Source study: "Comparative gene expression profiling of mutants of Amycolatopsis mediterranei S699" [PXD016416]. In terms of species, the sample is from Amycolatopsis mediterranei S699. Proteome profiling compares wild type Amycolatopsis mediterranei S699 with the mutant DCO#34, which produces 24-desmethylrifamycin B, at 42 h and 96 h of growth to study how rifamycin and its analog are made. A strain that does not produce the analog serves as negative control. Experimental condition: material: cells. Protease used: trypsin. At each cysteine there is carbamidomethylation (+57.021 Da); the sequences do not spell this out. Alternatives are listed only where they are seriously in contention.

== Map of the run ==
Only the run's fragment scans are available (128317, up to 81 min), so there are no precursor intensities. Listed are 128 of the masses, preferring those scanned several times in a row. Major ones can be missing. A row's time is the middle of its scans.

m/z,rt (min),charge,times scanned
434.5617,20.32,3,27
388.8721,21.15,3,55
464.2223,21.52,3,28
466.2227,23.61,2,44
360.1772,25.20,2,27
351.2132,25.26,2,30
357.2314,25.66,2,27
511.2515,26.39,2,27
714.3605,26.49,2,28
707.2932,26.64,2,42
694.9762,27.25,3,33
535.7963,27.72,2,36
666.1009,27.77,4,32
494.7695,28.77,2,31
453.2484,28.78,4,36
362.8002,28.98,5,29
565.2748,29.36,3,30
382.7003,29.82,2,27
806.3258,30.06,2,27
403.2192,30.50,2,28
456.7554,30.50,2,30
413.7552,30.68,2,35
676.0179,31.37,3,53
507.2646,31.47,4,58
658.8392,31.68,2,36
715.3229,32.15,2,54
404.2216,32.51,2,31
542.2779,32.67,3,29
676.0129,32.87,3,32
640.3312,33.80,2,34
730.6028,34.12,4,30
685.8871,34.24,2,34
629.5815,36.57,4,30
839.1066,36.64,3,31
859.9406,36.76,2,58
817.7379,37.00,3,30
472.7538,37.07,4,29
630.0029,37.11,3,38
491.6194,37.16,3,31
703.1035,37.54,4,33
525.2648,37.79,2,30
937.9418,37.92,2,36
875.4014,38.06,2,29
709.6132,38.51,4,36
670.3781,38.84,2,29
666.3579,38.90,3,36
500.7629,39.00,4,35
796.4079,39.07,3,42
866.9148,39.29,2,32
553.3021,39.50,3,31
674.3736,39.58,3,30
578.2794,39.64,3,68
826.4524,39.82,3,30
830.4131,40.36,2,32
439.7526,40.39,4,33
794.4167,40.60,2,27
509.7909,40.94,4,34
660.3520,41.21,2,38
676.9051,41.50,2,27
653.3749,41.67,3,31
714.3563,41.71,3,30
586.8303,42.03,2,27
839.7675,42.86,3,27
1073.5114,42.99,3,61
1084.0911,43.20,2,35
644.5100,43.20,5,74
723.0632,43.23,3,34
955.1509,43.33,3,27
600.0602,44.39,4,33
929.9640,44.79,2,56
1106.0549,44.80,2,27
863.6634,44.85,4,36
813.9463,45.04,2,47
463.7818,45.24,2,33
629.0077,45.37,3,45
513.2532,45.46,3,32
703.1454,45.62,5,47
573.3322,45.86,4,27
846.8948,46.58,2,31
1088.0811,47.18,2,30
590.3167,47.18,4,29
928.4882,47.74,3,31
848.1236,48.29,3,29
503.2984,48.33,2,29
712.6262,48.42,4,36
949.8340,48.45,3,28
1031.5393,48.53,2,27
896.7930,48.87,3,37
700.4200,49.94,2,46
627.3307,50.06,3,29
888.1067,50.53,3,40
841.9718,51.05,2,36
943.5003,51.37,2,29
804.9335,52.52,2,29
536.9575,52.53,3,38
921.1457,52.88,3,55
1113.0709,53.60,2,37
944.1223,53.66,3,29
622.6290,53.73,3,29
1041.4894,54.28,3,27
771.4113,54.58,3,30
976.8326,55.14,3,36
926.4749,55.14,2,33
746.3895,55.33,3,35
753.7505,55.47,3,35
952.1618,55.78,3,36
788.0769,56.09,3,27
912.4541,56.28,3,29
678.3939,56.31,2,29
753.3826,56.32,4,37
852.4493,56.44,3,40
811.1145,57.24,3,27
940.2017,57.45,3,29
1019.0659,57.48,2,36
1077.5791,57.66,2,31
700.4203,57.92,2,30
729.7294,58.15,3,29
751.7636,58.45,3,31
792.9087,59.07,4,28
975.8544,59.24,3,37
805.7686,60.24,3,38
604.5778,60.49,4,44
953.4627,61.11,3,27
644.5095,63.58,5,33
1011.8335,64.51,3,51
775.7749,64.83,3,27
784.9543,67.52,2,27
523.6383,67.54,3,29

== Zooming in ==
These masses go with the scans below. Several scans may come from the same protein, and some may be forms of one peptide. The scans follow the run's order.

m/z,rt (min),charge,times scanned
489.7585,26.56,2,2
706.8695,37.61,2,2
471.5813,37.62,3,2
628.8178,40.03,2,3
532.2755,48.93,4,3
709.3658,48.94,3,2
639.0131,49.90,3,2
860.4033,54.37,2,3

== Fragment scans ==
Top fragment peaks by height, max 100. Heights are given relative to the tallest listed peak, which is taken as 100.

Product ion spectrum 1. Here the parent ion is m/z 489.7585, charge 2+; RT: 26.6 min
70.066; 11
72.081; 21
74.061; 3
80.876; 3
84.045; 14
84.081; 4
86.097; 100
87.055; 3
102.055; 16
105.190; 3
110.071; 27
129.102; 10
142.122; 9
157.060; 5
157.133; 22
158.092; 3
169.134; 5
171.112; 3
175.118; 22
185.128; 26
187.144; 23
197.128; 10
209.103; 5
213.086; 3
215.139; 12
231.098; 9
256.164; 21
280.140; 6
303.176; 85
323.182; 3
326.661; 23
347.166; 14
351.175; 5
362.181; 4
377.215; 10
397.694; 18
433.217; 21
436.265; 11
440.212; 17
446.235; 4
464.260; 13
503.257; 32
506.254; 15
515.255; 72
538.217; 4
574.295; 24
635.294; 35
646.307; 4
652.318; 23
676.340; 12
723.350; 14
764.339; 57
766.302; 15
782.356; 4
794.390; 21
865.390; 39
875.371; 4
ID: IAAAHPDQR
Match confidence: 99%
Source protein: Phosphoglycerate mutase (RAM_31260, A0A9R0P1P7)
Assigned peaks: imm(P) = 70.066, imm(Q-NH3) = 84.045, imm(L/I) = 86.097, imm(H) = 110.071, a2 = 157.133, y1-NH3 = 158.092, y1 = 175.118, b2 = 185.128, AH internal = 209.103, PD internal = 213.086, b3 = 256.164, AAH internal = 280.140, y2 = 303.176, y5++ = 326.661, AAAH internal = 351.175, y6++ = 362.181, y7++ = 397.694, y8++ = 433.217, a5 = 436.265, b5 = 464.260, y4 = 515.255, y5-NH3 = 635.294, y5 = 652.318, b7 = 676.340, y6 = 723.350, y7 = 794.390
Likely also present: LTEEETTR [z=2] - b2 = 215.139, y3 = 377.215, y4 = 506.254, y6 = 764.339, y7 = 865.390

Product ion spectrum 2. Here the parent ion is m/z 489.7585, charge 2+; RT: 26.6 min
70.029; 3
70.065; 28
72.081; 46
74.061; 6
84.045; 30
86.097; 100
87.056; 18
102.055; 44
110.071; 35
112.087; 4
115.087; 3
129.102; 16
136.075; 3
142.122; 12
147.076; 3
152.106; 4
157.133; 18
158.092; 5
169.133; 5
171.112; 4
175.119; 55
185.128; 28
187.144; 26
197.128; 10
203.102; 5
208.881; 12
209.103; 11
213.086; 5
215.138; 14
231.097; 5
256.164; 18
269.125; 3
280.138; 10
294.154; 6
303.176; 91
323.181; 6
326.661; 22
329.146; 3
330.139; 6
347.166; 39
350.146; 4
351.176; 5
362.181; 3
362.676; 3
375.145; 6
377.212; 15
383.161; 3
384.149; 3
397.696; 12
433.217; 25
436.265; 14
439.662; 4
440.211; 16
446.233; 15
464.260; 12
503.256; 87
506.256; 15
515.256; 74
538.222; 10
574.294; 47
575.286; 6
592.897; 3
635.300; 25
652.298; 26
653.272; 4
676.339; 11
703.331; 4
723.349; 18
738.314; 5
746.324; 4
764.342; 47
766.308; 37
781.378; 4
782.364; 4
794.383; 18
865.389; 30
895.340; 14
The same precursor as scan 1 and at about the same time. Shared peaks include scan 1's y2, y4, y5++, y6, y6++, y7, y7++ and y8++.
ID: IAAAHPDQR
Match confidence: 99%
Source protein: Phosphoglycerate mutase (RAM_31260, A0A9R0P1P7)
Assigned peaks: imm(P) = 70.065, imm(Q-NH3) = 84.045, imm(L/I) = 86.097, imm(H) = 110.071, imm(R-NH3) = 112.087, a2 = 157.133, y1-NH3 = 158.092, y1 = 175.119, b2 = 185.128, AH internal = 209.103, PD internal = 213.086, b3 = 256.164, AAH internal = 280.138, y2 = 303.176, y5++ = 326.661, HPD internal = 350.146, AAAH internal = 351.176, y6++ = 362.181, y7++ = 397.696, y8++ = 433.217, a5 = 436.265, b5 = 464.260, y4 = 515.256, b7 = 676.339, y6 = 723.349, y7 = 794.383
Likely also present: LTEEETTR [z=2] - b2 = 215.138, y3 = 377.212, y4 = 506.256, y5 = 635.300, y6 = 764.342, y7 = 865.389

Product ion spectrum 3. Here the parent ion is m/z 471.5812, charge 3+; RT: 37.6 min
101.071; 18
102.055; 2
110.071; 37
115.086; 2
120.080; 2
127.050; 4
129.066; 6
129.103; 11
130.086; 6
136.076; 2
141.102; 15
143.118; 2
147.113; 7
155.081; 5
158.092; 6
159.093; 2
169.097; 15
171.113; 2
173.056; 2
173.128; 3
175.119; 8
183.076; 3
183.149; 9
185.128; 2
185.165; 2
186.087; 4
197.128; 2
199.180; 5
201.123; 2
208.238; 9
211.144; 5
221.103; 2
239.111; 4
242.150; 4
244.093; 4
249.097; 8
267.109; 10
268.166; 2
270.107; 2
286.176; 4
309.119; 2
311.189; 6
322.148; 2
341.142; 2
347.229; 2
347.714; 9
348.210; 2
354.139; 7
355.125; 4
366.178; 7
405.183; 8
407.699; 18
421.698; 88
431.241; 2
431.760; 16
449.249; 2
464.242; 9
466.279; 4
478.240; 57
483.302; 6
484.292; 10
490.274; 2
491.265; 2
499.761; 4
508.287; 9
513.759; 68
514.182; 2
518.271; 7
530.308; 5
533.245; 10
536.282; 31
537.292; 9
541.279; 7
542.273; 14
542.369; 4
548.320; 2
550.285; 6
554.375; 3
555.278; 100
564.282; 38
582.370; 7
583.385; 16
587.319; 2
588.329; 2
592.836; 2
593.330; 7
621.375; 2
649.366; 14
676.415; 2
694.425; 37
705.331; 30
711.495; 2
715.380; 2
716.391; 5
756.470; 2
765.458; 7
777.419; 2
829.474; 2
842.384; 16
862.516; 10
ID: RFNDTAHLATPLG
Match confidence: 99%
Source protein: Phosphoglycerate mutase (RAM_31260, A0A9R0P1P7)
Assigned peaks: imm(H) = 110.071, imm(F) = 120.080, y2-H2O = 171.113, PL-CO internal = 183.149, LA internal = 185.128, PL internal = 211.144, y3-H2O = 268.166, y3 = 286.176, b7++ = 421.698, b8++ = 478.240, b9++ = 513.759, b4 = 533.245, y11++ = 555.278, b10++ = 564.282, b6 = 705.331, b7 = 842.384
Likely also present: EHVGLLQAGDPAPLHTVK [z=4] - y1 = 147.113, b2 = 267.109, y3 = 347.229, b3 = 366.178, b5 = 536.282, b6 = 649.366, y6 = 694.425, y7 = 765.458, b7 = 777.419, y8 = 862.516

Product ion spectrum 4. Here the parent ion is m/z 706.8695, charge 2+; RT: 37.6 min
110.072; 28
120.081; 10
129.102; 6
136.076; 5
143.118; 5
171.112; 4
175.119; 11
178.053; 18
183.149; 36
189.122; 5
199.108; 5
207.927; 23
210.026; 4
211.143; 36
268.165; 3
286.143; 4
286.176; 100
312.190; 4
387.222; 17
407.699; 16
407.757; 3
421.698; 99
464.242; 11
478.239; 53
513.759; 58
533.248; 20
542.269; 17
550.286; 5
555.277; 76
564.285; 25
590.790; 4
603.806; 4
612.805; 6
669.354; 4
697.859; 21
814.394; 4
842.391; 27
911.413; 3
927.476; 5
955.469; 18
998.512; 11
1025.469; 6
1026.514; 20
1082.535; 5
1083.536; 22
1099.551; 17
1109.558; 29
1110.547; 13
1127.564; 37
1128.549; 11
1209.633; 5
Same neutral mass as scan 3, at another charge and at about the same time. The peaks in common include that scan's b4, b7, b7++, b8++, b9++, b10++, y3 and y11++.
ID: RFNDTAHLATPLG
Match confidence: 99%
Source protein: Phosphoglycerate mutase (RAM_31260, A0A9R0P1P7)
Assigned peaks: imm(H) = 110.072, imm(F) = 120.081, y2-H2O = 171.112, PL-CO internal = 183.149, y2 = 189.122, TP internal = 199.108, PL internal = 211.143, y3-H2O = 268.165, y3 = 286.176, TPL internal = 312.190, y4 = 387.222, b7++ = 421.698, b8++ = 478.239, b9++ = 513.759, b4 = 533.248, y11++ = 555.277, b10++ = 564.285, b11-H2O++ = 603.806, b11++ = 612.805, b12++ = 669.354, precursor-H2O++ = 697.859, a7 = 814.394, b7 = 842.391, a8 = 927.476, b8 = 955.469, a9 = 998.512, b9 = 1026.514, y11 = 1109.558, b10-NH3 = 1110.547, b10 = 1127.564

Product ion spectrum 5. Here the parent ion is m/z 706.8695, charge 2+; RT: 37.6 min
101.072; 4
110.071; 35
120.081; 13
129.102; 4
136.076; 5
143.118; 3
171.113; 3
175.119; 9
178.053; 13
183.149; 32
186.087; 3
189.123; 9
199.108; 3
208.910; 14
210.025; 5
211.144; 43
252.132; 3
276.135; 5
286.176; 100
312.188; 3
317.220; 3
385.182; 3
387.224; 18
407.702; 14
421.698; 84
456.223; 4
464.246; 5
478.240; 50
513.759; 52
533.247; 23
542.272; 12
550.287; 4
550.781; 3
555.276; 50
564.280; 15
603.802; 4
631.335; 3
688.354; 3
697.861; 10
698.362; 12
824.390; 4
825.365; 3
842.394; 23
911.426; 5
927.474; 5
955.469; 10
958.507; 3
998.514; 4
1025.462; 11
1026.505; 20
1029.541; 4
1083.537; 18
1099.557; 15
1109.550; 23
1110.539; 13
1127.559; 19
The same precursor as scan 4 and at about the same time. The peaks in common include that scan's b9++, b10, b10++, y2, y3, y4, y11 and y11++.
ID: RFNDTAHLATPLG
Match confidence: 99%
Source protein: Phosphoglycerate mutase (RAM_31260, A0A9R0P1P7)
Assigned peaks: imm(H) = 110.071, imm(F) = 120.081, y2-H2O = 171.113, PL-CO internal = 183.149, y2 = 189.123, TP internal = 199.108, PL internal = 211.144, y3 = 286.176, y4 = 387.224, b7++ = 421.698, b8++ = 478.240, b9++ = 513.759, b4 = 533.247, y11++ = 555.276, b10++ = 564.280, b11-H2O++ = 603.802, precursor-H2O++ = 697.861, precursor-NH3++ = 698.362, b7-H2O = 824.390, b7-NH3 = 825.365, b7 = 842.394, a8 = 927.474, b8 = 955.469, a9 = 998.514, b9 = 1026.505, a10 = 1099.557, y11 = 1109.550, b10-NH3 = 1110.539, b10 = 1127.559

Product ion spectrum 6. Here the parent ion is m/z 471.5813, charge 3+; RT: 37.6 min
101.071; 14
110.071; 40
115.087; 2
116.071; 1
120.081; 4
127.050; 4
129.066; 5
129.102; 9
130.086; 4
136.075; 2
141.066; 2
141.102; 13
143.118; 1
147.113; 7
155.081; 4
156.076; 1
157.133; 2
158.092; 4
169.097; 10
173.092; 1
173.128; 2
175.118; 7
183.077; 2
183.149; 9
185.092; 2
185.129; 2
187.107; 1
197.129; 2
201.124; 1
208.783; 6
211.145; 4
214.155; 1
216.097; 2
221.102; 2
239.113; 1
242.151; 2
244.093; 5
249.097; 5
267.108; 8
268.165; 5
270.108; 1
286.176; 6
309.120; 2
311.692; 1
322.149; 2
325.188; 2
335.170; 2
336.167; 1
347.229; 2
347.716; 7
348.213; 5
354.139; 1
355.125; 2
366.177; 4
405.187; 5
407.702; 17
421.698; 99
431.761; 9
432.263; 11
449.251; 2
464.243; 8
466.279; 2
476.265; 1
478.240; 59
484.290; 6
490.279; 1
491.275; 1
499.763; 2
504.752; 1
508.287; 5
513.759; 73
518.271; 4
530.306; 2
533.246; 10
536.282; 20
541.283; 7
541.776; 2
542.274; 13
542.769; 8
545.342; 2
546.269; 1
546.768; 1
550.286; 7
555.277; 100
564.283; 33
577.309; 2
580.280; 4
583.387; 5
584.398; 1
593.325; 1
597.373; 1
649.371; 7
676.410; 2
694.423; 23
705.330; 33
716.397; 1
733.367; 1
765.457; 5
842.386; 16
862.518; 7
The same precursor as scan 3 and at about the same time. Recurring here: scan 3's b6, b7, b7++, b8++, b9++, b10++, y3 and y11++.
ID: RFNDTAHLATPLG
Match confidence: 99%
Source protein: Phosphoglycerate mutase (RAM_31260, A0A9R0P1P7)
Assigned peaks: imm(H) = 110.071, imm(F) = 120.081, TA-H2O internal = 155.081, LA-CO internal = 157.133, TA internal = 173.092, PL-CO internal = 183.149, LA internal = 185.129, PL internal = 211.145, y3-H2O = 268.165, y3 = 286.176, b7++ = 421.698, b8++ = 478.240, b9-H2O++ = 504.752, b9++ = 513.759, b4 = 533.246, y11-NH3++ = 546.768, y11++ = 555.277, b10++ = 564.283, b6 = 705.330, b7 = 842.386
Likely also present: EHVGLLQAGDPAPLHTVK [z=4] - y1 = 147.113, b2 = 267.108, y3 = 347.229, b3 = 366.177, y4 = 484.290, b5 = 536.282, y5 = 597.373, y6 = 694.423, y7 = 765.457, y8 = 862.518

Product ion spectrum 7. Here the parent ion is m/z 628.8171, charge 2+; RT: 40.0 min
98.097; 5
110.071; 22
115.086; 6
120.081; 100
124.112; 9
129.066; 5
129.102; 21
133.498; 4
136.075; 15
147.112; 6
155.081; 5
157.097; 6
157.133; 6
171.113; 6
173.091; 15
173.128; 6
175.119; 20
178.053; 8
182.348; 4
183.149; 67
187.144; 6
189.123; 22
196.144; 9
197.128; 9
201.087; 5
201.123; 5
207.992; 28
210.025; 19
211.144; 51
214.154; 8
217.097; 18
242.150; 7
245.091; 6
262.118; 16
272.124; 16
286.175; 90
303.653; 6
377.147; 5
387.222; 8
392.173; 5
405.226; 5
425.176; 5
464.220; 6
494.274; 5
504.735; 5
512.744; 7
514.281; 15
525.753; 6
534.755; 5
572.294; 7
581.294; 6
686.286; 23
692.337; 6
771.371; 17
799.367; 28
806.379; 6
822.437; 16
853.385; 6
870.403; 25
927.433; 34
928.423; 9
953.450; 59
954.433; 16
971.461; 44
Relative to scan 3, the neutral mass is about 156.10 Da lighter. The peaks in common include scan 3's y3. Moved by the same mass: scan 3's b4 to 377.147 (b3 here), b7 to 686.286 (b6 here).
ID: FNDTAHLATPLG
Match confidence: 99%
Source protein: Phosphoglycerate mutase (RAM_31260, A0A9R0P1P7)
Assigned peaks: imm(H) = 110.071, imm(F) = 120.081, TA-H2O internal = 155.081, y2-H2O = 171.113, TA internal = 173.091, PL-CO internal = 183.149, y2 = 189.123, PL internal = 211.144, b2-NH3 = 245.091, b2 = 262.118, y3 = 286.175, b3 = 377.147, y4 = 387.222, DTAH internal = 425.176, b10-H2O++ = 525.753, b10++ = 534.755, b6 = 686.286, a7 = 771.371, b7 = 799.367, b8-NH3 = 853.385, b8 = 870.403, b9-H2O = 953.450, b9-NH3 = 954.433, b9 = 971.461

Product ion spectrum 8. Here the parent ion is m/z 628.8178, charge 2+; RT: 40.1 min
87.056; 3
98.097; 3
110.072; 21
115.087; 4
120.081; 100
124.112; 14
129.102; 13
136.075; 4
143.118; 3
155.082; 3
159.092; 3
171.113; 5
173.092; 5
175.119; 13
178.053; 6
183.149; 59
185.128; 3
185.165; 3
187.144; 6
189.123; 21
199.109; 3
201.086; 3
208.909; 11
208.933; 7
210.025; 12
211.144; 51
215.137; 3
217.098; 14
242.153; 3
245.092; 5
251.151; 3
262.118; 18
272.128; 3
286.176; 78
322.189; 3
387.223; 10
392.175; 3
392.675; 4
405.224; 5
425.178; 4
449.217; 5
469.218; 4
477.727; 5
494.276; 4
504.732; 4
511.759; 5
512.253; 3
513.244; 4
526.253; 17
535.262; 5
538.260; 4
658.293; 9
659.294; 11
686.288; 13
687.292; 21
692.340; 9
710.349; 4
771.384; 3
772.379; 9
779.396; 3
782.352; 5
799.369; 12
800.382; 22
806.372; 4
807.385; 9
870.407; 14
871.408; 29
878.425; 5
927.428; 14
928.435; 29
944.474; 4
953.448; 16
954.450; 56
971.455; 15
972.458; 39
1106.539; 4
Same precursor as scan 7 and at about the same time. The peaks in common include that scan's b2, b6, b7, b8, b9, y2, y3 and y4.
ID: FNDTAHLATPLG
Match confidence: 99%
Source protein: Phosphoglycerate mutase (RAM_31260, A0A9R0P1P7)
Assigned peaks: imm(N) = 87.056, imm(H) = 110.072, imm(F) = 120.081, TA-H2O internal = 155.082, y2-H2O = 171.113, TA internal = 173.092, PL-CO internal = 183.149, LA internal = 185.128, y2 = 189.123, TP internal = 199.109, PL internal = 211.144, b2-NH3 = 245.092, HL internal = 251.151, b2 = 262.118, y3 = 286.176, AHL internal = 322.189, y4 = 387.223, DTAH internal = 425.178, a6 = 658.293, b6 = 686.288, b7-NH3 = 782.352, b7 = 799.369, b8 = 870.407, b9-H2O = 953.448, b9 = 971.455

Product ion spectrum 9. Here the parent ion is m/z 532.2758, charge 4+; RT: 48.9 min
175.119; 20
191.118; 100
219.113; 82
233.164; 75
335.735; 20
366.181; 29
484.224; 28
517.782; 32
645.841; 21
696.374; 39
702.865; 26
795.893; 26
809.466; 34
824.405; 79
ID: FAFLGADNGSISHLVLHGDR
Match confidence: 99%
Source protein: Phosphoglycerate mutase (RAM_31260, A0A9R0P1P7)
Assigned peaks: y1 = 175.119, a2 = 191.118, b2 = 219.113, b3 = 366.181, y4 = 484.224, y12++ = 645.841, y6 = 696.374, y13++ = 702.865, y15++ = 795.893, y7 = 809.466, y16++ = 824.405

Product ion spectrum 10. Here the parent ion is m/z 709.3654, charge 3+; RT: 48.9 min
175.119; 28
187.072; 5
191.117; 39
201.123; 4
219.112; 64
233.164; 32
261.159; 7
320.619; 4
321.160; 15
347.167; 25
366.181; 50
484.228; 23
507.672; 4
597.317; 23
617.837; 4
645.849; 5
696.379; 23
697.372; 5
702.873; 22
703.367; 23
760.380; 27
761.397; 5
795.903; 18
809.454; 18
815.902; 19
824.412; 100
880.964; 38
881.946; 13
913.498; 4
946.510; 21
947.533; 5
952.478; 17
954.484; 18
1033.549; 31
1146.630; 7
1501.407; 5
The same neutral mass as scan 9, at another charge and at about the same time. Recurring here: scan 9's y1, y4, y6, y7, y12++, y13++, y15++ and y16++.
ID: FAFLGADNGSISHLVLHGDR
Match confidence: 99%
Source protein: Phosphoglycerate mutase (RAM_31260, A0A9R0P1P7)
Assigned peaks: y1 = 175.119, AD internal = 187.072, a2 = 191.117, SI internal = 201.123, b2 = 219.112, FL-CO internal = 233.164, FL internal = 261.159, y3 = 347.167, b3 = 366.181, y4 = 484.228, y5 = 597.317, y12++ = 645.849, y6 = 696.379, y13++ = 702.873, precursor-H2O+++ = 703.367, y14++ = 760.380, y15++ = 795.903, y7 = 809.454, y16-NH3++ = 815.902, y16++ = 824.412, y17++ = 880.964, b17-NH3++ = 881.946, y8 = 946.510, y18++ = 954.484, y9 = 1033.549, y10 = 1146.630

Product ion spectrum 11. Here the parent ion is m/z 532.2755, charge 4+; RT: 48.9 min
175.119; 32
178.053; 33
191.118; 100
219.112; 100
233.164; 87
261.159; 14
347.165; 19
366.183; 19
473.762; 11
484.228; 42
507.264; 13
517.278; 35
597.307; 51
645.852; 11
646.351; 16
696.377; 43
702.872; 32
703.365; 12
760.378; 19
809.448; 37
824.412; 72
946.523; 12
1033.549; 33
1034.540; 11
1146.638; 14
Same precursor as scan 9 and at about the same time. Shared peaks include that scan's b3, y1, y4, y6, y7, y12++, y13++ and y16++.
ID: FAFLGADNGSISHLVLHGDR
Match confidence: 99%
Source protein: Phosphoglycerate mutase (RAM_31260, A0A9R0P1P7)
Assigned peaks: y1 = 175.119, a2 = 191.118, b2 = 219.112, FL-CO internal = 233.164, FL internal = 261.159, y3 = 347.165, b3 = 366.183, y8++ = 473.762, y4 = 484.228, y14+++ = 507.264, y9++ = 517.278, y5 = 597.307, y12++ = 645.852, y12++ M+1 = 646.351, y6 = 696.377, y13++ = 702.872, y14++ = 760.378, y7 = 809.448, y16++ = 824.412, y8 = 946.523, y9 = 1033.549, y10 = 1146.638

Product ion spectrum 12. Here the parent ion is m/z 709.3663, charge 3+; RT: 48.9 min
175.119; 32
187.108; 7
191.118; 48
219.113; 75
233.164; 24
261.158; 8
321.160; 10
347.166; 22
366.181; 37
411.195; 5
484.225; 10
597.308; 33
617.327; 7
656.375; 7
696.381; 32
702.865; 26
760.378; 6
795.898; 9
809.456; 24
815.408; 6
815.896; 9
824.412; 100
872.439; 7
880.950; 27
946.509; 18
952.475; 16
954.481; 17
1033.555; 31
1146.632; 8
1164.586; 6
The same precursor as scan 10 and at about the same time. Recurring here: scan 10's y9, y10, y13++, y14++, y15++, y16++, y17++ and y18++.
ID: FAFLGADNGSISHLVLHGDR
Match confidence: 99%
Source protein: Phosphoglycerate mutase (RAM_31260, A0A9R0P1P7)
Assigned peaks: y1 = 175.119, a2 = 191.118, b2 = 219.113, FL-CO internal = 233.164, FL internal = 261.158, y3 = 347.166, b3 = 366.181, y4 = 484.225, y5 = 597.308, y11++ = 617.327, y6 = 696.381, y13++ = 702.865, y14++ = 760.378, y15++ = 795.898, y7 = 809.456, y16-H2O++ = 815.408, y16-NH3++ = 815.896, y16++ = 824.412, y17-NH3++ = 872.439, y17++ = 880.950, y8 = 946.509, y18++ = 954.481, y9 = 1033.555, y10 = 1146.632

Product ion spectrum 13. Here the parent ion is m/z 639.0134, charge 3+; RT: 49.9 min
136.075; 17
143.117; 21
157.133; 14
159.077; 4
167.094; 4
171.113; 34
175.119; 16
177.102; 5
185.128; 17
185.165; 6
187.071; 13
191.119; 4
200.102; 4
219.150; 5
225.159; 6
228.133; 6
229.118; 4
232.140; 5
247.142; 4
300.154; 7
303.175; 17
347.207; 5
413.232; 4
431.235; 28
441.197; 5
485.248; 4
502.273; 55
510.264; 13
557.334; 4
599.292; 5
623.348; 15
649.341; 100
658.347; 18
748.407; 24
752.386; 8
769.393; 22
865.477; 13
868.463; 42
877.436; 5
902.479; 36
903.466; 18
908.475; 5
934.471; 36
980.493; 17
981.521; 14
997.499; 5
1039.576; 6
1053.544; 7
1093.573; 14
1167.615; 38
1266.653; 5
ID: VAVFTHGGVIGEVFAQAGR
Match confidence: 99%
Source protein: Phosphoglycerate mutase (RAM_31260, A0A9R0P1P7)
Assigned peaks: a2 = 143.117, GE-CO internal = 159.077, b2 = 171.113, y1 = 175.119, GE internal = 187.071, AQ internal = 200.102, VF-CO internal = 219.150, EV internal = 229.118, y2 = 232.140, VF internal = 247.142, IGE internal = 300.154, y3 = 303.175, y4 = 431.235, y5-NH3 = 485.248, y5 = 502.273, y6 = 649.341, y7 = 748.407, b8 = 769.393, b9 = 868.463, y18++ = 908.475, y9 = 934.471, b12 = 1167.615
Likely also present: LALDLEIATYR [z=2] - b2 = 185.128, y4 = 510.264, y5 = 623.348, y6 = 752.386, y7 = 865.477

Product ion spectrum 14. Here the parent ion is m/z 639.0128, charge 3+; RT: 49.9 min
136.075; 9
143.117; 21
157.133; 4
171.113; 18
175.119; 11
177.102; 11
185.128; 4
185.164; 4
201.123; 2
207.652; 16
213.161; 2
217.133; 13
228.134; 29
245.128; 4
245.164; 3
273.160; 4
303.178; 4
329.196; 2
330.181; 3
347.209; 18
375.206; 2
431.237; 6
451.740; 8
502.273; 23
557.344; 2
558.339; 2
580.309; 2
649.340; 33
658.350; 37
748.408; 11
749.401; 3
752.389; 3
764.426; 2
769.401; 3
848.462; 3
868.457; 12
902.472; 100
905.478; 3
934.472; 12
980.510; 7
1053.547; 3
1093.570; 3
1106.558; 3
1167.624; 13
Same precursor as scan 13 and at about the same time. Shared peaks include that scan's b12, y1, y3, y4, y5, y6, y7 and y9.
ID: VAVFTHGGVIGEVFAQAGR
Match confidence: 99%
Source protein: Phosphoglycerate mutase (RAM_31260, A0A9R0P1P7)
Assigned peaks: a2 = 143.117, b2 = 171.113, y1 = 175.119, y3 = 303.178, y4 = 431.237, y5 = 502.273, y6 = 649.340, y7 = 748.408, b8 = 769.401, y9 = 934.472, b12 = 1167.624
Likely also present: GLGFPFPSVAER [z=2] - b3 = 228.134, y6 = 658.350, b9 = 902.472, y10 = 1106.558

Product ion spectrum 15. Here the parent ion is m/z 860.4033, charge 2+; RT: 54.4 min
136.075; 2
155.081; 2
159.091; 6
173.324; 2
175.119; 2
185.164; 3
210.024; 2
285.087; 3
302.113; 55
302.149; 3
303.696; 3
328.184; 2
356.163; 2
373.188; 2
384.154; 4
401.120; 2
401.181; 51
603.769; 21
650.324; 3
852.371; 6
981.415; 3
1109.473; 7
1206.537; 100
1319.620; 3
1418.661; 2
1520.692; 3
ID: WDVIPGAESDEAFGAR
Match confidence: 99%
Source protein: Phosphoglycerate mutase (RAM_31260, A0A9R0P1P7)
Assigned peaks: PG internal = 155.081, imm(W) = 159.091, y1 = 175.119, b2 = 302.113, DVI internal = 328.184, a3 = 373.188, b3 = 401.181, y12++ = 603.769, y6 = 650.324, y11 = 1109.473, y12 = 1206.537, y13 = 1319.620

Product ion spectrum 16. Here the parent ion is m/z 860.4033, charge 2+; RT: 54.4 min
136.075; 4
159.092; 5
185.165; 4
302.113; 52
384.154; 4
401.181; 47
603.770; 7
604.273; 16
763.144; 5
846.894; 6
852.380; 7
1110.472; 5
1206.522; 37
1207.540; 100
Same precursor as scan 15 and at about the same time. The peaks in common include that scan's b2, b3, y12 and y12++.
ID: WDVIPGAESDEAFGAR
Match confidence: 90%
Source protein: Phosphoglycerate mutase (RAM_31260, A0A9R0P1P7)
Assigned peaks: imm(W) = 159.092, b2 = 302.113, b3 = 401.181, y12++ = 603.770, y8 = 852.380, y12 = 1206.522

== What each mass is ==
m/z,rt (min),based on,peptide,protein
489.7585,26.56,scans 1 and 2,IAAAHPDQR,Phosphoglycerate mutase (A0A9R0P1P7)
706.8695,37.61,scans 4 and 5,RFNDTAHLATPLG,Phosphoglycerate mutase (A0A9R0P1P7)
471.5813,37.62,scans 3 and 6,RFNDTAHLATPLG,Phosphoglycerate mutase (A0A9R0P1P7)
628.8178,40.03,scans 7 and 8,FNDTAHLATPLG,Phosphoglycerate mutase (A0A9R0P1P7)
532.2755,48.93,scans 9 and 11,FAFLGADNGSISHLVLHGDR,Phosphoglycerate mutase (A0A9R0P1P7)
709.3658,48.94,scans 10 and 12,FAFLGADNGSISHLVLHGDR,Phosphoglycerate mutase (A0A9R0P1P7)
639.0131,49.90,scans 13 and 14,VAVFTHGGVIGEVFAQAGR,Phosphoglycerate mutase (A0A9R0P1P7)
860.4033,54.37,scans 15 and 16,WDVIPGAESDEAFGAR,Phosphoglycerate mutase (A0A9R0P1P7)

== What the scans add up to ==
- Scans 1, 2, 3, 4, 5, 6, 7, 8, 9, 10, 11, 12, 13, 14, 15 and 16: 6 peptides of Phosphoglycerate mutase (RAM_31260, A0A9R0P1P7). These scans cover residues 137-152, 160-187, 192-211 and 216-228 of its 228 residues.